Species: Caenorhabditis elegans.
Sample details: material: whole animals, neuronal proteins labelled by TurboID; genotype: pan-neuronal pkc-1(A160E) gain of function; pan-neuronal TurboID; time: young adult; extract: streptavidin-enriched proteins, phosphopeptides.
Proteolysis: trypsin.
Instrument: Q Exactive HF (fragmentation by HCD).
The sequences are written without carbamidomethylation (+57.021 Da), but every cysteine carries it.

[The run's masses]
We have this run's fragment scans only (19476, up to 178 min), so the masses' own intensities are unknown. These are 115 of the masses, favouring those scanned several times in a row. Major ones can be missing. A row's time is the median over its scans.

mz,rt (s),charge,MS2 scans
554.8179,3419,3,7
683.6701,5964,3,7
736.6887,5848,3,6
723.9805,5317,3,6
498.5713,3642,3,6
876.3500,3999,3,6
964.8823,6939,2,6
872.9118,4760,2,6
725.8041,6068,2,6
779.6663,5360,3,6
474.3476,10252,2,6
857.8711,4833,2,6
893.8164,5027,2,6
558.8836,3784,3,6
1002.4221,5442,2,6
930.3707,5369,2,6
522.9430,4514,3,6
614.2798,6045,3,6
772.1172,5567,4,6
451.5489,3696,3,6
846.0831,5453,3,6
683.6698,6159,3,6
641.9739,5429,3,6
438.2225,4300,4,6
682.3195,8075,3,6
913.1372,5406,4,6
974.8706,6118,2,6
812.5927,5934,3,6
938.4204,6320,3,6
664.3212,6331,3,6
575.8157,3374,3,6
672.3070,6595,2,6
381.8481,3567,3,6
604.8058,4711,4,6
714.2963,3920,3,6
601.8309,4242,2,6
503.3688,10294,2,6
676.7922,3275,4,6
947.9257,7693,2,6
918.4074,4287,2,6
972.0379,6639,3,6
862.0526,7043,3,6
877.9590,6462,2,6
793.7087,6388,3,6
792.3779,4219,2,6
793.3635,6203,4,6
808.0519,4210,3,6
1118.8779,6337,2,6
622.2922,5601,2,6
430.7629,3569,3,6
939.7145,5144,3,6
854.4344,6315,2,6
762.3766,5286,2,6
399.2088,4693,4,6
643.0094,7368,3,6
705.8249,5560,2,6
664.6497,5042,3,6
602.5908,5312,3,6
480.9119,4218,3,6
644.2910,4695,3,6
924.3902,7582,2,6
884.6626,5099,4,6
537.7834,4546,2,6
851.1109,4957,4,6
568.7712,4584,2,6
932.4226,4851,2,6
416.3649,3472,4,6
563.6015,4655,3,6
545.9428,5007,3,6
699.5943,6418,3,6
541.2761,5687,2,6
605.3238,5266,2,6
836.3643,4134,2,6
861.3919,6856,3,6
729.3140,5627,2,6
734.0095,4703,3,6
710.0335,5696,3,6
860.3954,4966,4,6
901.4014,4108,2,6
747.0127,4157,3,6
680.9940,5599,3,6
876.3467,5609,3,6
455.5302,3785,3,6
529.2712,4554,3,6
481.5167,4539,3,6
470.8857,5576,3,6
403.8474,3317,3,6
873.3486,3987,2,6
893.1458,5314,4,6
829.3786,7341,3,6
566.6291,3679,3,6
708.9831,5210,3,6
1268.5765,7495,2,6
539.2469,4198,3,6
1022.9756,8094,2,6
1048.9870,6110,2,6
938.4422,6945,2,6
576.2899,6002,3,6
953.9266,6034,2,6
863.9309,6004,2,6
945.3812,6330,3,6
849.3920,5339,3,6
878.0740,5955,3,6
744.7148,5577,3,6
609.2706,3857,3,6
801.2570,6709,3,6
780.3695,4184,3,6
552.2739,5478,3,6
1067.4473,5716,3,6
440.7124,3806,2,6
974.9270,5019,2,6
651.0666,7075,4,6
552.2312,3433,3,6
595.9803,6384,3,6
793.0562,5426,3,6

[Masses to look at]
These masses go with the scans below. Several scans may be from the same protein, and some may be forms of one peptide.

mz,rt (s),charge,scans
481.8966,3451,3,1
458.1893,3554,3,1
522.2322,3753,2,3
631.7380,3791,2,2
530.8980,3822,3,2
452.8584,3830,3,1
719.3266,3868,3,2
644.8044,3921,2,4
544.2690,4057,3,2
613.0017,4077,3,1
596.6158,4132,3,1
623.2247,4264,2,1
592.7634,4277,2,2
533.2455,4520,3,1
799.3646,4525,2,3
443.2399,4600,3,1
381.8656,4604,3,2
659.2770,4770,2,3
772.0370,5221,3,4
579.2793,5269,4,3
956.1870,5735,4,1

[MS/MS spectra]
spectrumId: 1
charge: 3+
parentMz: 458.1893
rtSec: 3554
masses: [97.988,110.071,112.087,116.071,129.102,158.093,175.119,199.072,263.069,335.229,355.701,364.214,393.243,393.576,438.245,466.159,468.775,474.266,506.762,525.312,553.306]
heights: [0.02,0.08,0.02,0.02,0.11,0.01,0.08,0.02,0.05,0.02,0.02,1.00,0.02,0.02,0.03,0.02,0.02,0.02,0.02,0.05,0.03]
Assignment: M(+15.99)DTS(+79.97)DPRGIER
Match probability: 50%
Other candidates: M(+15.99)DT(+79.97)SDPRGIER (prob. 40%)
The peaks do not settle the modification site.
From: Anillin-like protein 1 (ani-1, Q9XTT4)
Matched peaks, assuming the first: immonium R-NH3 112.09 | y1-NH3 158.09 | y1 175.12 | b2-CH4SO 199.07 | b2 263.07 | y6-NH3 2+ 355.70 | y6 2+ 364.21 | y4 474.27 | y9-H3PO4 2+ 506.76 | int(PRGIE) 553.31

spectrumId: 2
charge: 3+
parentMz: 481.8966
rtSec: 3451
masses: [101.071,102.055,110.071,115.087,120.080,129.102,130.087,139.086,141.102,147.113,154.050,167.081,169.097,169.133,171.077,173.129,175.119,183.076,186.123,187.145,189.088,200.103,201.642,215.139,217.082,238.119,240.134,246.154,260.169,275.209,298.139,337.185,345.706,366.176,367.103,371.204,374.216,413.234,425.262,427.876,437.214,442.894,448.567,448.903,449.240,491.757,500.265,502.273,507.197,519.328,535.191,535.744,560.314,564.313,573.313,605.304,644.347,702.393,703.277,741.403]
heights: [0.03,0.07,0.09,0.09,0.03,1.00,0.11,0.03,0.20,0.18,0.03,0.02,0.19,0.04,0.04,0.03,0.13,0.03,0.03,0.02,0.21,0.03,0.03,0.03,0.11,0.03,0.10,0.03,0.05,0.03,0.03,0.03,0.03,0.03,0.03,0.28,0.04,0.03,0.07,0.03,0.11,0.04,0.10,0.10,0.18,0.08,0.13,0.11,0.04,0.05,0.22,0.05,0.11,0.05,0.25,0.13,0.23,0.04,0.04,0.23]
Assignment: AQS(+79.97)PAPAPAAQQAR
Match probability: 99%
Other candidates: -
From: Major sperm protein (CELE_F13A7.1, O17799)
Matched peaks: immonium Q 101.07 | y1 175.12 | b2-NH3 183.08 | b2 200.10 | int(APA) 240.13 | y2 246.15 | int(PAPA) 337.19 | b4-H3PO4 366.18 | b3 367.10 | y7 2+ 371.20 | y3 374.22 | b5-H3PO4 437.21 | precursor-H3PO4 3+ 449.24 | y4 502.27 | a5 507.20 | b5 535.19 | y5 573.31 | b7-H3PO4 605.30 | y6 644.35 | b7 703.28 | y7 741.40

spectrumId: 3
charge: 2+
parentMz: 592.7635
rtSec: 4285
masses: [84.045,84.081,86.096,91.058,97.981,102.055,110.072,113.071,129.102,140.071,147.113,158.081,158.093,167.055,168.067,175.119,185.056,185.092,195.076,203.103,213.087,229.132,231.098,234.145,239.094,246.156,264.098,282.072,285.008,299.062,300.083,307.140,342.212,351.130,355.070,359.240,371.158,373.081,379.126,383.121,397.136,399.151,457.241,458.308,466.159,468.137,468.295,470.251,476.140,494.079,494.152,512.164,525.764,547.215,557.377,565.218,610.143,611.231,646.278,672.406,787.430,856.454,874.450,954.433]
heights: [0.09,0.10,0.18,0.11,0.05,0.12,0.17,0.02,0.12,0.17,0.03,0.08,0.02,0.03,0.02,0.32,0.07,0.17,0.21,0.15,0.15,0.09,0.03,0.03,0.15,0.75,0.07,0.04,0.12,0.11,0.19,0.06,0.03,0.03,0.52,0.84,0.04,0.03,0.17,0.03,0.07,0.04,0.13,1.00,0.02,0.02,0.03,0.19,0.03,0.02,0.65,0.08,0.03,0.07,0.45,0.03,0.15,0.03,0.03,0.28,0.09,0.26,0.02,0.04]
Assignment: ETS(+79.97)DDVVIAR
Match probability: 98%
Other candidates: -
From: Cytokinesis defective protein 7 (cyk-7, P34325)
Matched peaks: immonium E-H2O 84.05 | immonium L/I 86.10 | a1 102.06 | y1-NH3 158.09 | y1 175.12 | a2 203.10 | b2-H2O 213.09 | y2-NH3 229.13 | b2 231.10 | y2 246.16 | y3-NH3 342.21 | y3 359.24 | y4 458.31 | y5 557.38 | b5-H2O 610.14 | y6 672.41 | y7 787.43 | y8-H3PO4 856.45 | y8 954.43

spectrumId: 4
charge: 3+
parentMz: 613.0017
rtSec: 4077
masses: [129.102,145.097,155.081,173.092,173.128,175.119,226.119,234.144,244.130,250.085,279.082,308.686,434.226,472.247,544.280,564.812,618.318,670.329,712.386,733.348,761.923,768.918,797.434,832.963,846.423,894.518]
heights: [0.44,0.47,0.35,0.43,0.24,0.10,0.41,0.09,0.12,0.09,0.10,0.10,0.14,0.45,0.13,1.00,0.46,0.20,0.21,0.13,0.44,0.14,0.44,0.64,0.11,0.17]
Assignment: ATAAVARPGVPLDEREGK
Match probability: 90%
Other candidates: -
From: Propionyl-CoA carboxylase alpha chain, mitochondrial (pcca-1, Q19842)
Matched peaks: y1-H2O 129.10 | a2 145.10 | b2-H2O 155.08 | b2 173.09 | b3-H2O 226.12 | b3 244.13 | y8 2+ 472.25 | y5 618.32 | y13 2+ 712.39 | y6 733.35 | y14 2+ 761.92 | y15 2+ 797.43 | y16 2+ 832.96 | y7 846.42 | b10 894.52

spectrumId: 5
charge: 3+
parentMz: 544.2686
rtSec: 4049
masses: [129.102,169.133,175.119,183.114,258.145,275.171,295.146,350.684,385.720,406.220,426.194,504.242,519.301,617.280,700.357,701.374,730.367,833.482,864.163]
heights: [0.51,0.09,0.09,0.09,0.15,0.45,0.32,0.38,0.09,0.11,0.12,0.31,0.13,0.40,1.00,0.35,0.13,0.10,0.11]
Assignment: KHS(+79.97)AILSNPVNDQK
Match probability: 90%
Other candidates: -
From: Syntaxin-1A homolog (unc-64, O16000)
Matched peaks: y1-H2O 129.10 | y2-NH3 258.15 | y2 275.17 | y6 2+ 350.68 | b4-H3PO4 406.22 | y4 504.24 | b5-H3PO4 519.30 | b5 617.28 | y6 700.36 | b6 730.37

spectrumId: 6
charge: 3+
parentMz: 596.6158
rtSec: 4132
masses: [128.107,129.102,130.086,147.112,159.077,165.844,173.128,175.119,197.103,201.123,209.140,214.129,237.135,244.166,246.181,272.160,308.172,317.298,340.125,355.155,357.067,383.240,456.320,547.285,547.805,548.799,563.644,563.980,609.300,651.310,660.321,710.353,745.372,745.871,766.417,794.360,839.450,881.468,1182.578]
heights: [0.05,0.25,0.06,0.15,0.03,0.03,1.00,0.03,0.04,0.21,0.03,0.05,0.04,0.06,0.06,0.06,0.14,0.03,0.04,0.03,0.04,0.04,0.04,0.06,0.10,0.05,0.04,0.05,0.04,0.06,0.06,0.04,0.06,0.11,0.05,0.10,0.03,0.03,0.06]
Assignment: TVAVHSDVDS(+79.97)NSLHVK
Match probability: 50%
Other candidates: TVAVHSDVDSNS(+79.97)LHVK (prob. 45%)
The peaks do not settle the modification site.
From: Propionyl-CoA carboxylase alpha chain, mitochondrial (pcca-1, Q19842)
Matched peaks, assuming the first: y1-H2O 129.10 | y1-NH3 130.09 | y1 147.11 | a2 173.13 | b2 201.12 | int(VH-CO) 209.14 | int(VH) 237.14 | a3 244.17 | y2 246.18 | b3 272.16 | int(AVH) 308.17 | int(HSD) 340.13 | y3 383.24 | y12-H3PO4 2+ 660.32 | y14-H3PO4 2+ 745.37 | y7-H3PO4 766.42 | y14 2+ 794.36 | y11-H3PO4 1182.58

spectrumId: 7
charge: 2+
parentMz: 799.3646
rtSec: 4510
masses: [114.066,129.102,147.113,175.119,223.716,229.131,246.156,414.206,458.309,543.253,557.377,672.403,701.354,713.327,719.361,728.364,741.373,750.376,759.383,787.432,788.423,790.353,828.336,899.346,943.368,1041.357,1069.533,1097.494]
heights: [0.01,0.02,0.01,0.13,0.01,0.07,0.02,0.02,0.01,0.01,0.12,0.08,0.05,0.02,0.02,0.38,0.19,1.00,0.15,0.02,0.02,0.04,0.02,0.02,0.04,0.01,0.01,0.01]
Compared with scan 3, this peptide measures about 413.20 Da heavier. Shared peaks include scan 3's y1, y2, y4, y5, y6 and y7.
Assignment: (+42.01)-TNRETS(+79.97)DDVVIAR
Match probability: 65%
Other candidates: (+42.01)-TNRET(+79.97)SDDVVIAR (prob. 30%)
The peaks do not settle the modification site.
From: Cytokinesis defective protein 7 (cyk-7, P34325)
Matched peaks, assuming the first: y1 175.12 | y2-NH3 229.13 | y2 246.16 | b3 414.21 | y4 458.31 | b4 543.25 | y5 557.38 | y6 672.40 | b6-H3PO4 713.33 | precursor-H3PO4 2+ 750.38 | y7 787.43 | precursor-H2O 2+ 790.35 | b8-H3PO4 943.37 | b8 1041.36

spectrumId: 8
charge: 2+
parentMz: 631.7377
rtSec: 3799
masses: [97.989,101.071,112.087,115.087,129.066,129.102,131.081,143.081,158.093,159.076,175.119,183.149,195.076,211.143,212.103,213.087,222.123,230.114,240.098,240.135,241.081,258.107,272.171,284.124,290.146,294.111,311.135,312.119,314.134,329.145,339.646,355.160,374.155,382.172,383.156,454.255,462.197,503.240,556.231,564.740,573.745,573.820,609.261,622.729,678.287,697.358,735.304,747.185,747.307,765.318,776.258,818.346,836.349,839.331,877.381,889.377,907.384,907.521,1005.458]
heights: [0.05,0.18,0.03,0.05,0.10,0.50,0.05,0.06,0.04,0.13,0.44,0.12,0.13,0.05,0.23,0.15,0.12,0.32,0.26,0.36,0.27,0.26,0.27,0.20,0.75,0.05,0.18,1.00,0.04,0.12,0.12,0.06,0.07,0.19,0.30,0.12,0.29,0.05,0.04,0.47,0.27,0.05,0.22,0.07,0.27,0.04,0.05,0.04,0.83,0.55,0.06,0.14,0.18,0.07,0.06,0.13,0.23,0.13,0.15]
Assignment: QEAASS(+79.97)FGDDR
Match probability: 99%
Other candidates: -
From: Propionyl-CoA carboxylase alpha chain, mitochondrial (pcca-1, Q19842)
Matched peaks: a1 101.07 | immonium R-NH3 112.09 | int(AA-CO) 115.09 | int(AS-CO) 131.08 | int(AA) 143.08 | y1-NH3 158.09 | int(AS) 159.08 | y1 175.12 | a2 230.11 | b2-H2O 240.10 | b2-NH3 241.08 | b2 258.11 | y2 290.15 | b3-H2O 311.14 | b3-NH3 312.12 | b3 329.15 | y6-H3PO4 2+ 339.65 | b4-H2O 382.17 | b4-NH3 383.16 | y4 462.20 | b6-H3PO4 556.23 | y5 609.26 | precursor-H2O 2+ 622.73 | y6-H3PO4 678.29 | y7-H3PO4 765.32 | y6 776.26 | y8-H3PO4 836.35 | y9-H3PO4 907.38

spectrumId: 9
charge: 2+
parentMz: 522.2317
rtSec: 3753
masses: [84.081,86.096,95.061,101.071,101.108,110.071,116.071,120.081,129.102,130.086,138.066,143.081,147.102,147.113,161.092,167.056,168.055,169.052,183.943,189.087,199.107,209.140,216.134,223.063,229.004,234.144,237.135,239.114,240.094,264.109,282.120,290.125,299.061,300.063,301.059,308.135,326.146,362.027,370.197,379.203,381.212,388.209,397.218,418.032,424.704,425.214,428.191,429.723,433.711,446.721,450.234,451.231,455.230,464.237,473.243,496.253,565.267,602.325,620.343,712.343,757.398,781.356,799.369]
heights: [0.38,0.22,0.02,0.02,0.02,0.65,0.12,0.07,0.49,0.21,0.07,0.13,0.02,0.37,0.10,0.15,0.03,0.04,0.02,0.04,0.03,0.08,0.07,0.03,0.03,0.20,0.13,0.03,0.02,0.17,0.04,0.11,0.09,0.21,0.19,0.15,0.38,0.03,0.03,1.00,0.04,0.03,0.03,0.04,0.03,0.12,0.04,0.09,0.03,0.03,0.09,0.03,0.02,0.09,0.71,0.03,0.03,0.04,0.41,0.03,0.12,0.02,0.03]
Assignment: STHVAS(+79.97)FSK
Match probability: 99%
Other candidates: -
From: Propionyl-CoA carboxylase alpha chain, mitochondrial (pcca-1, Q19842)
Matched peaks: immonium K-NH3 84.08 | immonium K 101.11 | immonium H 110.07 | immonium F 120.08 | y1-H2O 129.10 | y1-NH3 130.09 | y1 147.11 | a2 161.09 | b2 189.09 | int(HV-CO) 209.14 | y2-H2O 216.13 | y2 234.14 | int(HV) 237.14 | int(TH) 239.11 | b3-H2O 308.14 | b3 326.15 | y7-H3PO4 2+ 379.20 | y3 381.21 | a4 397.22 | b4 425.21 | y7 2+ 428.19 | y8-H3PO4 2+ 429.72 | y4-H3PO4 450.23 | precursor-H3PO4 2+ 473.24 | b5 496.25 | b6-H3PO4 565.27 | y6-H3PO4 620.34 | b7-H3PO4 712.34 | y7-H3PO4 757.40 | b8-H3PO4 799.37

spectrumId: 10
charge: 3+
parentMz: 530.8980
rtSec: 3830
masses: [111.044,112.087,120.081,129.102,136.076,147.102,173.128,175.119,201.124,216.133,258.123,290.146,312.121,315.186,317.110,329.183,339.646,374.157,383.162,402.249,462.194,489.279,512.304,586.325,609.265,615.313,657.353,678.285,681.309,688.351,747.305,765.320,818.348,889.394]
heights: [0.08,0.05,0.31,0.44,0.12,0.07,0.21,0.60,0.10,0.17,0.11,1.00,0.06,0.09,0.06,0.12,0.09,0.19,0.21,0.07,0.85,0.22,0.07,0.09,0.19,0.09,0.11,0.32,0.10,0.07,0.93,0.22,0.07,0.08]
Against scan 8, the neutral mass is about 328.21 Da heavier. Recurring here: scan 8's y1, y2, y4 and y5. Shifted by that mass: scan 8's b2 to 586.33 (b5 here), b3 to 657.35 (b6 here).
Assignment: LSKQEAASS(+79.97)FGDDR
Match probability: 95%
Other candidates: -
From: Propionyl-CoA carboxylase alpha chain, mitochondrial (pcca-1, Q19842)
Matched peaks: immonium R-NH3 112.09 | immonium F 120.08 | a2 173.13 | y1 175.12 | b2 201.12 | int(SK) 216.13 | y2 290.15 | b6 2+ 329.18 | y6-H3PO4 2+ 339.65 | y7-H3PO4 2+ 383.16 | y4 462.19 | b5 586.33 | y5 609.27 | b6 657.35 | y6-H3PO4 678.29 | y7-H3PO4 765.32

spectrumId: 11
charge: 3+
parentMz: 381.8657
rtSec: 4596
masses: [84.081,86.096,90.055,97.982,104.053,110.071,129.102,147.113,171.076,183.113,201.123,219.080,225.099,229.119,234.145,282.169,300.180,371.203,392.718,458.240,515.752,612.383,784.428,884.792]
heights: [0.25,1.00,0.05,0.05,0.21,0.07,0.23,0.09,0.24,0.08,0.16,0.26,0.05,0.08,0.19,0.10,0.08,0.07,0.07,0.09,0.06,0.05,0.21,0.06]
Assignment: LDMGDKIHSK
Match probability: 99%
Other candidates: -
From: Propionyl-CoA carboxylase alpha chain, mitochondrial (pcca-1, Q19842)
Matched peaks: immonium K-NH3 84.08 | immonium L/I 86.10 | immonium M 104.05 | immonium H 110.07 | y1-H2O 129.10 | y1 147.11 | a2 201.12 | int(HS) 225.10 | b2 229.12 | y2 234.15 | y3 371.20 | y7 2+ 392.72 | y8 2+ 458.24 | y9 2+ 515.75 | y5 612.38 | y7 784.43

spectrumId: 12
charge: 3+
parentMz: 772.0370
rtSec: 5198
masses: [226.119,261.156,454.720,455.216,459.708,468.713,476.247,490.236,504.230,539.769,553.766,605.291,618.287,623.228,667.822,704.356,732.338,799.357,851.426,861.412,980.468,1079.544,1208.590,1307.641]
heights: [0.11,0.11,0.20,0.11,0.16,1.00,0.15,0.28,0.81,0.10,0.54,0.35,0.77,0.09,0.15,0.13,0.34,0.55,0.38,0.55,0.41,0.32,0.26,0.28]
Assignment: EGERPTEHAVEVEFVEGSANK
Match probability: 99%
Other candidates: -
From: Propionyl-CoA carboxylase alpha chain, mitochondrial (pcca-1, Q19842)
Matched peaks: y2 261.16 | b8-H2O 2+ 459.71 | b8 2+ 468.71 | y5 476.25 | b9 2+ 504.23 | b10 2+ 553.77 | y6 605.29 | b11 2+ 618.29 | b12 2+ 667.82 | y7 704.36 | b13 2+ 732.34 | b7 799.36 | y8 851.43 | y9 980.47 | y10 1079.54 | y11 1208.59 | y12 1307.64

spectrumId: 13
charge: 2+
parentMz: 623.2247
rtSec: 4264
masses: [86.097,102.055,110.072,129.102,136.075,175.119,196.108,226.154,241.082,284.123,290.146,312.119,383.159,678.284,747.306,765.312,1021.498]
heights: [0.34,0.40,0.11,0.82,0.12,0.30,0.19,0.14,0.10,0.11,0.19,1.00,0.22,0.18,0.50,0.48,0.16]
Compared with scan 8, this peptide measures about 17.03 Da lighter. Shared peaks include that scan's y1 and y2. Shifted by that mass: scan 8's b2 to 241.08, b3 to 312.12.
Assignment: (-17.03)-QEAASS(+79.97)FGDDR
Match probability: 95%
Other candidates: -
From: Propionyl-CoA carboxylase alpha chain, mitochondrial (pcca-1, Q19842)
Matched peaks: immonium E 102.06 | y1 175.12 | b2 241.08 | a3 284.12 | y2 290.15 | b3 312.12 | b4 383.16 | y6-H3PO4 678.28 | y7-H3PO4 765.31

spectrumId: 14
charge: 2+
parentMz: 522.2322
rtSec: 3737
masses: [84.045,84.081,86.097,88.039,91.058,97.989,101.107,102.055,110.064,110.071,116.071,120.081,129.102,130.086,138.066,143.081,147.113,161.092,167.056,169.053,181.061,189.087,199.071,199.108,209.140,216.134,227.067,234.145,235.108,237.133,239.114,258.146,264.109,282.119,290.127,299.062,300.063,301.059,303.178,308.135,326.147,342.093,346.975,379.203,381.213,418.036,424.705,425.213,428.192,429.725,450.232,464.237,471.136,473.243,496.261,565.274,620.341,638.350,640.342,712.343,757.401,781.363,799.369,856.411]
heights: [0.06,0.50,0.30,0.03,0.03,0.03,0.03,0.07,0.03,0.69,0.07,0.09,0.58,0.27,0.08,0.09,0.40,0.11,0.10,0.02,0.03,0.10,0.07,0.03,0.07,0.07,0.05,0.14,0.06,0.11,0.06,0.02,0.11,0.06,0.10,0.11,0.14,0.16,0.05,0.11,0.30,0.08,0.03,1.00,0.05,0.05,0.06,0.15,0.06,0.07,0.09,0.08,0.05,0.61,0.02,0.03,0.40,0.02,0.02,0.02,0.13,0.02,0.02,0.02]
The same precursor as scan 9 and at about the same time. The peaks in common include scan 9's b2, b3, b4, y1, y2, y3 and y7 2+.
Assignment: STHVAS(+79.97)FSK
Match probability: 99%
Other candidates: -
From: Propionyl-CoA carboxylase alpha chain, mitochondrial (pcca-1, Q19842)
Matched peaks: immonium K-NH3 84.08 | immonium K 101.11 | immonium H 110.07 | immonium F 120.08 | y1-H2O 129.10 | y1-NH3 130.09 | y1 147.11 | a2 161.09 | b2 189.09 | int(HV-CO) 209.14 | y2-H2O 216.13 | y2 234.15 | int(FS) 235.11 | int(HV) 237.13 | int(TH) 239.11 | b3-H2O 308.14 | b3 326.15 | y7-H3PO4 2+ 379.20 | y3 381.21 | b4 425.21 | y7 2+ 428.19 | y8-H3PO4 2+ 429.73 | y4-H3PO4 450.23 | precursor-H3PO4 2+ 473.24 | b6-H3PO4 565.27 | y6-H3PO4 620.34 | b7-H3PO4 712.34 | y7-H3PO4 757.40 | b8-H3PO4 799.37

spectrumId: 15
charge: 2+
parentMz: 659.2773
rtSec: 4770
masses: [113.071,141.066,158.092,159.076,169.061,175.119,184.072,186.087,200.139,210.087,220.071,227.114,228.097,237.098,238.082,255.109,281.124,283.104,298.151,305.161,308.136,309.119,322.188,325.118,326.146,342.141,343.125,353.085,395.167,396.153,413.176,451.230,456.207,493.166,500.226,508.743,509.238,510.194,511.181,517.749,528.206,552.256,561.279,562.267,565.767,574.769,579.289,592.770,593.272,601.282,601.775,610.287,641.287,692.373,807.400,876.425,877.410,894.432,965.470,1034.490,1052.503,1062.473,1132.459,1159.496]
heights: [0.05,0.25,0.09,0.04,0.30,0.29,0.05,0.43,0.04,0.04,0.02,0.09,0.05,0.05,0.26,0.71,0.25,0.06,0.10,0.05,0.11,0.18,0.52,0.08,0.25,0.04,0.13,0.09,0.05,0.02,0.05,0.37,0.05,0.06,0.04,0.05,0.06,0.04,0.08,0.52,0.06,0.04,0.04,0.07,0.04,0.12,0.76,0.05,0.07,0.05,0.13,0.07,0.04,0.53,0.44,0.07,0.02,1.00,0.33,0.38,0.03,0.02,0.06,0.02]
Assignment: ANS(+79.97)ASDIQEFR
Match probability: 99%
Other candidates: -
From: SMP-LTD domain-containing protein (tex-2, H2L080)
Matched peaks: int(AS-H2O) 141.07 | a2 158.09 | int(AS) 159.08 | b2-NH3 169.06 | y1 175.12 | b2 186.09 | b3-H3PO4 255.11 | y2-NH3 305.16 | y2 322.19 | b4-H3PO4 326.15 | b3 353.09 | b5-H3PO4 413.18 | y3 451.23 | y9-H3PO4 2+ 517.75 | b6-H3PO4 528.21 | y4-H2O 561.28 | y4-NH3 562.27 | y10-H3PO4 2+ 574.77 | y4 579.29 | precursor-H3PO4 2+ 610.29 | b7-H3PO4 641.29 | y5 692.37 | y6 807.40 | y7-H2O 876.43 | y7-NH3 877.41 | y7 894.43 | y8 965.47 | y9-H3PO4 1034.49 | y9 1132.46

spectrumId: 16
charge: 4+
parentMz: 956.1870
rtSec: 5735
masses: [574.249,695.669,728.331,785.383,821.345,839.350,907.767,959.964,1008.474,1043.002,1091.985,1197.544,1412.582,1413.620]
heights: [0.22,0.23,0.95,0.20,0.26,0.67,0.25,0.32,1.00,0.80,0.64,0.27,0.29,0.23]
Assignment: unidentified

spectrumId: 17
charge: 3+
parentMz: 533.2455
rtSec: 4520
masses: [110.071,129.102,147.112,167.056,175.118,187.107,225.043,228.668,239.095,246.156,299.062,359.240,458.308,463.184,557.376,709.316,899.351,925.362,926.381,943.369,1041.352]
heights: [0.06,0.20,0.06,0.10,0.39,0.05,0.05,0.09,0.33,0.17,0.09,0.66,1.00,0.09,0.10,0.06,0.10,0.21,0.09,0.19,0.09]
Assignment: (+42.01)-TNRETS(+79.97)DDVVIAR
Match probability: 45%
Other candidates: (+42.01)-TNRET(+79.97)SDDVVIAR (prob. 25%); (+42.01)-T(+79.97)NRETSDDVVIAR (prob. 20%)
The peaks do not settle the modification site.
From: Cytokinesis defective protein 7 (cyk-7, P34325)
Matched peaks, assuming the first: y1 175.12 | y2 246.16 | y3 359.24 | y4 458.31 | y5 557.38 | b8-H3PO4 943.37 | b8 1041.35

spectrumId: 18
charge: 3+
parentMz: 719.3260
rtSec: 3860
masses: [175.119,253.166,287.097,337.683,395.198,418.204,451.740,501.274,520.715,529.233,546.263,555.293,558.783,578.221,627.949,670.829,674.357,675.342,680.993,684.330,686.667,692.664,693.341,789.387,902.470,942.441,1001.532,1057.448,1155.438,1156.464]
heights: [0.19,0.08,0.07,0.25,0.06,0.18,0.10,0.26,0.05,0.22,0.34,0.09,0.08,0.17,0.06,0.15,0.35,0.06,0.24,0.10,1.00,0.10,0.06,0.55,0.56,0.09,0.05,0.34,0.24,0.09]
Assignment: LRSES(+79.97)ESGNDVLDKQNER
Match probability: 55%
Other candidates: LRS(+79.97)ESESGNDVLDKQNER (prob. 30%); LRSESES(+79.97)GNDVLDKQNER (prob. 10%)
The peaks do not settle the modification site.
From: RUN domain-containing protein (rund-1, Q22585)
Matched peaks, assuming the first: y1 175.12 | b2-NH3 253.17 | int(GND) 287.10 | y5 2+ 337.68 | y6 2+ 395.20 | y3 418.20 | y7 2+ 451.74 | y8 2+ 501.27 | y4-NH3 529.23 | y4 546.26 | b5-H3PO4 555.29 | y9 2+ 558.78 | b10 2+ 578.22 | y5 674.36 | b6-H3PO4 684.33 | precursor-H3PO4 3+ 686.67 | y6 789.39 | y7 902.47 | b9-H3PO4 942.44 | y8 1001.53 | b10-H3PO4 1057.45 | b10 1155.44

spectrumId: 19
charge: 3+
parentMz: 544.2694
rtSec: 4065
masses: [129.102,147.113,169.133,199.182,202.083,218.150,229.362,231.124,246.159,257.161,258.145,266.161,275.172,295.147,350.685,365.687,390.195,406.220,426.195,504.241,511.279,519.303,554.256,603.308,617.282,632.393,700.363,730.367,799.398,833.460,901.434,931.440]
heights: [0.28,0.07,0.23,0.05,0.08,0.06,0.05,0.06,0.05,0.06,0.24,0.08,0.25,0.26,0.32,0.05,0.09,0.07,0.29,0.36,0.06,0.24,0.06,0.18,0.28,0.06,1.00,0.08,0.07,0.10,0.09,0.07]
Same precursor as scan 5 and at about the same time. Recurring here: that scan's b5, b6, y2, y4, y6 and y6 2+.
Assignment: KHS(+79.97)AILSNPVNDQK
Match probability: 99%
Other candidates: -
From: Syntaxin-1A homolog (unc-64, O16000)
Matched peaks: y1-H2O 129.10 | y1 147.11 | int(SN) 202.08 | y2-H2O 257.16 | y2-NH3 258.15 | b2 266.16 | y2 275.17 | y6 2+ 350.69 | b6 2+ 365.69 | y3 390.20 | b4-H3PO4 406.22 | y4 504.24 | b5-H3PO4 519.30 | int(PVNDQ) 554.26 | y5 603.31 | b5 617.28 | b6-H3PO4 632.39 | y6 700.36 | b6 730.37 | b8-H3PO4 833.46 | y8 901.43 | b8 931.44

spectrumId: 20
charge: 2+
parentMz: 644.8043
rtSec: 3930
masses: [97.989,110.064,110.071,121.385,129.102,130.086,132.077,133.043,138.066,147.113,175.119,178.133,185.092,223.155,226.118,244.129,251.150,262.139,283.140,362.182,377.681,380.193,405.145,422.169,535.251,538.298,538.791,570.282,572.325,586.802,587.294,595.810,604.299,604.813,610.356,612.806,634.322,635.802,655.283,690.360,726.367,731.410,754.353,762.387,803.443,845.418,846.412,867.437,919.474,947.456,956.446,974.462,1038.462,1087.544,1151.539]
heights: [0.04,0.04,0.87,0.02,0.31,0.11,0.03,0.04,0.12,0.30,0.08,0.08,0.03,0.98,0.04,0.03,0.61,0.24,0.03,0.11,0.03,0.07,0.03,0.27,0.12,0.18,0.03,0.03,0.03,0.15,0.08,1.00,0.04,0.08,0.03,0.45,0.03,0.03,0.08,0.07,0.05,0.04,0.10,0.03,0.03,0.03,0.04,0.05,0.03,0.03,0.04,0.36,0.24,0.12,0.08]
Assignment: HIEM(+15.99)QVLCDK
Match probability: 99%
Other candidates: -
From: Propionyl-CoA carboxylase alpha chain, mitochondrial (pcca-1, Q19842)
Matched peaks: immonium H 110.07 | y1-H2O 129.10 | y1-NH3 130.09 | immonium C(cam) 133.04 | y1 147.11 | a2 223.16 | y2-H2O 244.13 | b2 251.15 | y2 262.14 | b3-H2O 362.18 | b6 2+ 377.68 | b3 380.19 | y3-NH3 405.15 | y3 422.17 | y4 535.25 | precursor-CH4SO 2+ 612.81 | y5 634.32 | precursor-H2O 2+ 635.80 | b5 655.28 | b6-CH4SO 690.36 | b6 754.35 | y6 762.39 | b7-CH4SO 803.44 | y7-CH4SO 845.42 | b7 867.44 | y8-CH4SO 974.46 | y8 1038.46 | y9-CH4SO 1087.54 | y9 1151.54

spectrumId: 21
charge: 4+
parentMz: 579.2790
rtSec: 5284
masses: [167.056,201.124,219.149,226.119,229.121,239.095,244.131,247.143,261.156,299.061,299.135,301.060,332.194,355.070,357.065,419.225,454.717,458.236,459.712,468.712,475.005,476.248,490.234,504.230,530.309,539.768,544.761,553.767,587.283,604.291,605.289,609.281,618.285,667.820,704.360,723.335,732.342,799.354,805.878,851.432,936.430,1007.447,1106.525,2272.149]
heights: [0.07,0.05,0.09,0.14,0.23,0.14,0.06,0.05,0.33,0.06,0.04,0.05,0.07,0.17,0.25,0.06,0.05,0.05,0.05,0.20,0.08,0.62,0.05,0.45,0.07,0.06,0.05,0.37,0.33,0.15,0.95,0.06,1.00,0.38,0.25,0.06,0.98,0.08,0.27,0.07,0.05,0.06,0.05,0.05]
Same neutral mass as scan 12, at another charge. Shared peaks include that scan's b11 2+, b12 2+, b13 2+, y2, y5, y6, y7 and y8.
Assignment: EGERPTEHAVEVEFVEGSANK
Match probability: 99%
Other candidates: -
From: Propionyl-CoA carboxylase alpha chain, mitochondrial (pcca-1, Q19842)
Matched peaks: int(VE-CO) 201.12 | int(FV-CO) 219.15 | int(VE) 229.12 | y2-NH3 244.13 | int(FV) 247.14 | y2 261.16 | y3 332.19 | y4 419.23 | y5-H2O 458.24 | b8-H2O 2+ 459.71 | b8 2+ 468.71 | y5 476.25 | b9 2+ 504.23 | b10-H2O 2+ 544.76 | b10 2+ 553.77 | y6-H2O 587.28 | y6 605.29 | b11-H2O 2+ 609.28 | b11 2+ 618.29 | b12 2+ 667.82 | y7 704.36 | b20 3+ 723.34 | b13 2+ 732.34 | b7 799.35 | b14 2+ 805.88 | y8 851.43 | b8 936.43 | b9 1007.45 | b10 1106.53

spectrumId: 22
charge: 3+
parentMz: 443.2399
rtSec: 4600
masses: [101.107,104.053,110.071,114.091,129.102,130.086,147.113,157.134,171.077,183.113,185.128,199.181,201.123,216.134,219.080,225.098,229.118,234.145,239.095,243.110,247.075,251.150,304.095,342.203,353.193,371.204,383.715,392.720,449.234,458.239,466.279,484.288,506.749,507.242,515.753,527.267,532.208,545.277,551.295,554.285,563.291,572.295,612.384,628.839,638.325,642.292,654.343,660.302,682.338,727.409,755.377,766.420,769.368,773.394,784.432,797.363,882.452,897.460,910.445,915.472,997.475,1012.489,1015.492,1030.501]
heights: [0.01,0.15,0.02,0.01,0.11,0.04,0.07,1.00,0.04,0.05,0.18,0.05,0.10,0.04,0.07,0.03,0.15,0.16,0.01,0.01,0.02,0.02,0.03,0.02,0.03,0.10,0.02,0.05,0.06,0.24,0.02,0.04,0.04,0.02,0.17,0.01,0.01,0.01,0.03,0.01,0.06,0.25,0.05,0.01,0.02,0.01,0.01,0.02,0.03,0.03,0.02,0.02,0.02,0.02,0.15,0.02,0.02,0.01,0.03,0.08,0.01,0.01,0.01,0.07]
Against scan 11, the neutral mass is about 184.12 Da heavier. Recurring here: that scan's y1, y2, y3, y5, y7, y7 2+, y8 2+ and y9 2+.
Assignment: AILDMGDKIHSK
Match probability: 99%
Other candidates: -
From: Propionyl-CoA carboxylase alpha chain, mitochondrial (pcca-1, Q19842)
Matched peaks: immonium K 101.11 | immonium M 104.05 | immonium H 110.07 | y1-H2O 129.10 | y1-NH3 130.09 | y1 147.11 | a2 157.13 | b2 185.13 | int(LD-CO) 201.12 | y2-H2O 216.13 | int(DM-CO) 219.08 | int(HS) 225.10 | int(LD) 229.12 | y2 234.15 | int(DM) 247.08 | int(IH) 251.15 | int(DMG) 304.10 | int(ILD) 342.20 | y3-H2O 353.19 | y3 371.20 | y7-H2O 2+ 383.72 | y7 2+ 392.72 | y8-H2O 2+ 449.23 | y8 2+ 458.24 | y4-H2O 466.28 | y4 484.29 | y9-H2O 2+ 506.75 | y9-NH3 2+ 507.24 | y9 2+ 515.75 | y10-H2O 2+ 563.29 | y10 2+ 572.30 | y5 612.38 | y11 2+ 628.84 | y6 727.41 | y7-H2O 766.42 | y7 784.43 | y8-H2O 897.46 | y8 915.47 | y9-H2O 1012.49 | y9 1030.50

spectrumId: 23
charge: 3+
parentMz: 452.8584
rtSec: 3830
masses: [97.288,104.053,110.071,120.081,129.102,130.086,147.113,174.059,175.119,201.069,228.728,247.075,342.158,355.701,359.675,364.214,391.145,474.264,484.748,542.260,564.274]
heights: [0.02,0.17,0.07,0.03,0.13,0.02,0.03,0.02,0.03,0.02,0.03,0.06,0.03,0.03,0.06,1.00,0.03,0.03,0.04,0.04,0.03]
Assignment: MDT(+79.97)SDPRGIER
Match probability: 55%
Other candidates: MDTS(+79.97)DPRGIER (prob. 45%)
The peaks do not settle the modification site.
From: Anillin-like protein 1 (ani-1, Q9XTT4)
Matched peaks, assuming the first: immonium M 104.05 | y1 175.12 | b2 247.08 | y6-NH3 2+ 355.70 | y6 2+ 364.21 | y4 474.26 | y10-H3PO4 2+ 564.27

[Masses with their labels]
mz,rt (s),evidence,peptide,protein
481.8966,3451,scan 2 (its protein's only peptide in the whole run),AQS(+79.97)PAPAPAAQQAR,Major sperm protein (O17799) (rests on one peptide)
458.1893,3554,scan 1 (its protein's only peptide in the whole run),M(+15.99)DTS(+79.97)DPRGIER (site uncertain),ani-1 (rests on one peptide)
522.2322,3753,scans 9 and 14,STHVAS(+79.97)FSK,pcca-1
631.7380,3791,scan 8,QEAASS(+79.97)FGDDR,pcca-1
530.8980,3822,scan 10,LSKQEAASS(+79.97)FGDDR,pcca-1
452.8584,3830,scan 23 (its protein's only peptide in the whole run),MDT(+79.97)SDPRGIER (site uncertain),ani-1 (rests on one peptide)
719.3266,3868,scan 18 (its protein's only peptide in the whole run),LRSES(+79.97)ESGNDVLDKQNER (site uncertain),rund-1 (rests on one peptide)
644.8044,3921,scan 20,HIEM(+15.99)QVLCDK,pcca-1
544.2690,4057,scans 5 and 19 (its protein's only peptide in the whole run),KHS(+79.97)AILSNPVNDQK,unc-64 (rests on one peptide)
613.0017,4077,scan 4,ATAAVARPGVPLDEREGK,pcca-1
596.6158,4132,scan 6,TVAVHSDVDS(+79.97)NSLHVK (site uncertain),pcca-1
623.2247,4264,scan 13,(-17.03)-QEAASS(+79.97)FGDDR,pcca-1
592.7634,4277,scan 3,ETS(+79.97)DDVVIAR,cyk-7
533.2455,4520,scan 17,(+42.01)-TNRETS(+79.97)DDVVIAR (site uncertain),cyk-7
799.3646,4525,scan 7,(+42.01)-TNRETS(+79.97)DDVVIAR (site uncertain),cyk-7
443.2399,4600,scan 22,AILDMGDKIHSK,pcca-1
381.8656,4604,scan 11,LDMGDKIHSK,pcca-1
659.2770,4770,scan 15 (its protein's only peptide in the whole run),ANS(+79.97)ASDIQEFR,tex-2 (rests on one peptide)
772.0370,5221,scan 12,EGERPTEHAVEVEFVEGSANK,pcca-1
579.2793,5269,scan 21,EGERPTEHAVEVEFVEGSANK,pcca-1
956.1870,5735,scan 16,unlabelled,-

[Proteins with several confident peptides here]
- Scans 3, 7 and 17: 2 peptides of Cytokinesis defective protein 7 (cyk-7, P34325). These scans cover residues 16-28 of its 267 residues.
- Scans 4, 6, 8, 9, 10, 11, 12, 13, 14, 20, 21 and 22: 9 peptides of Propionyl-CoA carboxylase alpha chain, mitochondrial (pcca-1, Q19842). These scans cover residues 17-34, 75-90, 156-167, 230-243, 255-264, 537-545 and 557-577 of its 724 residues.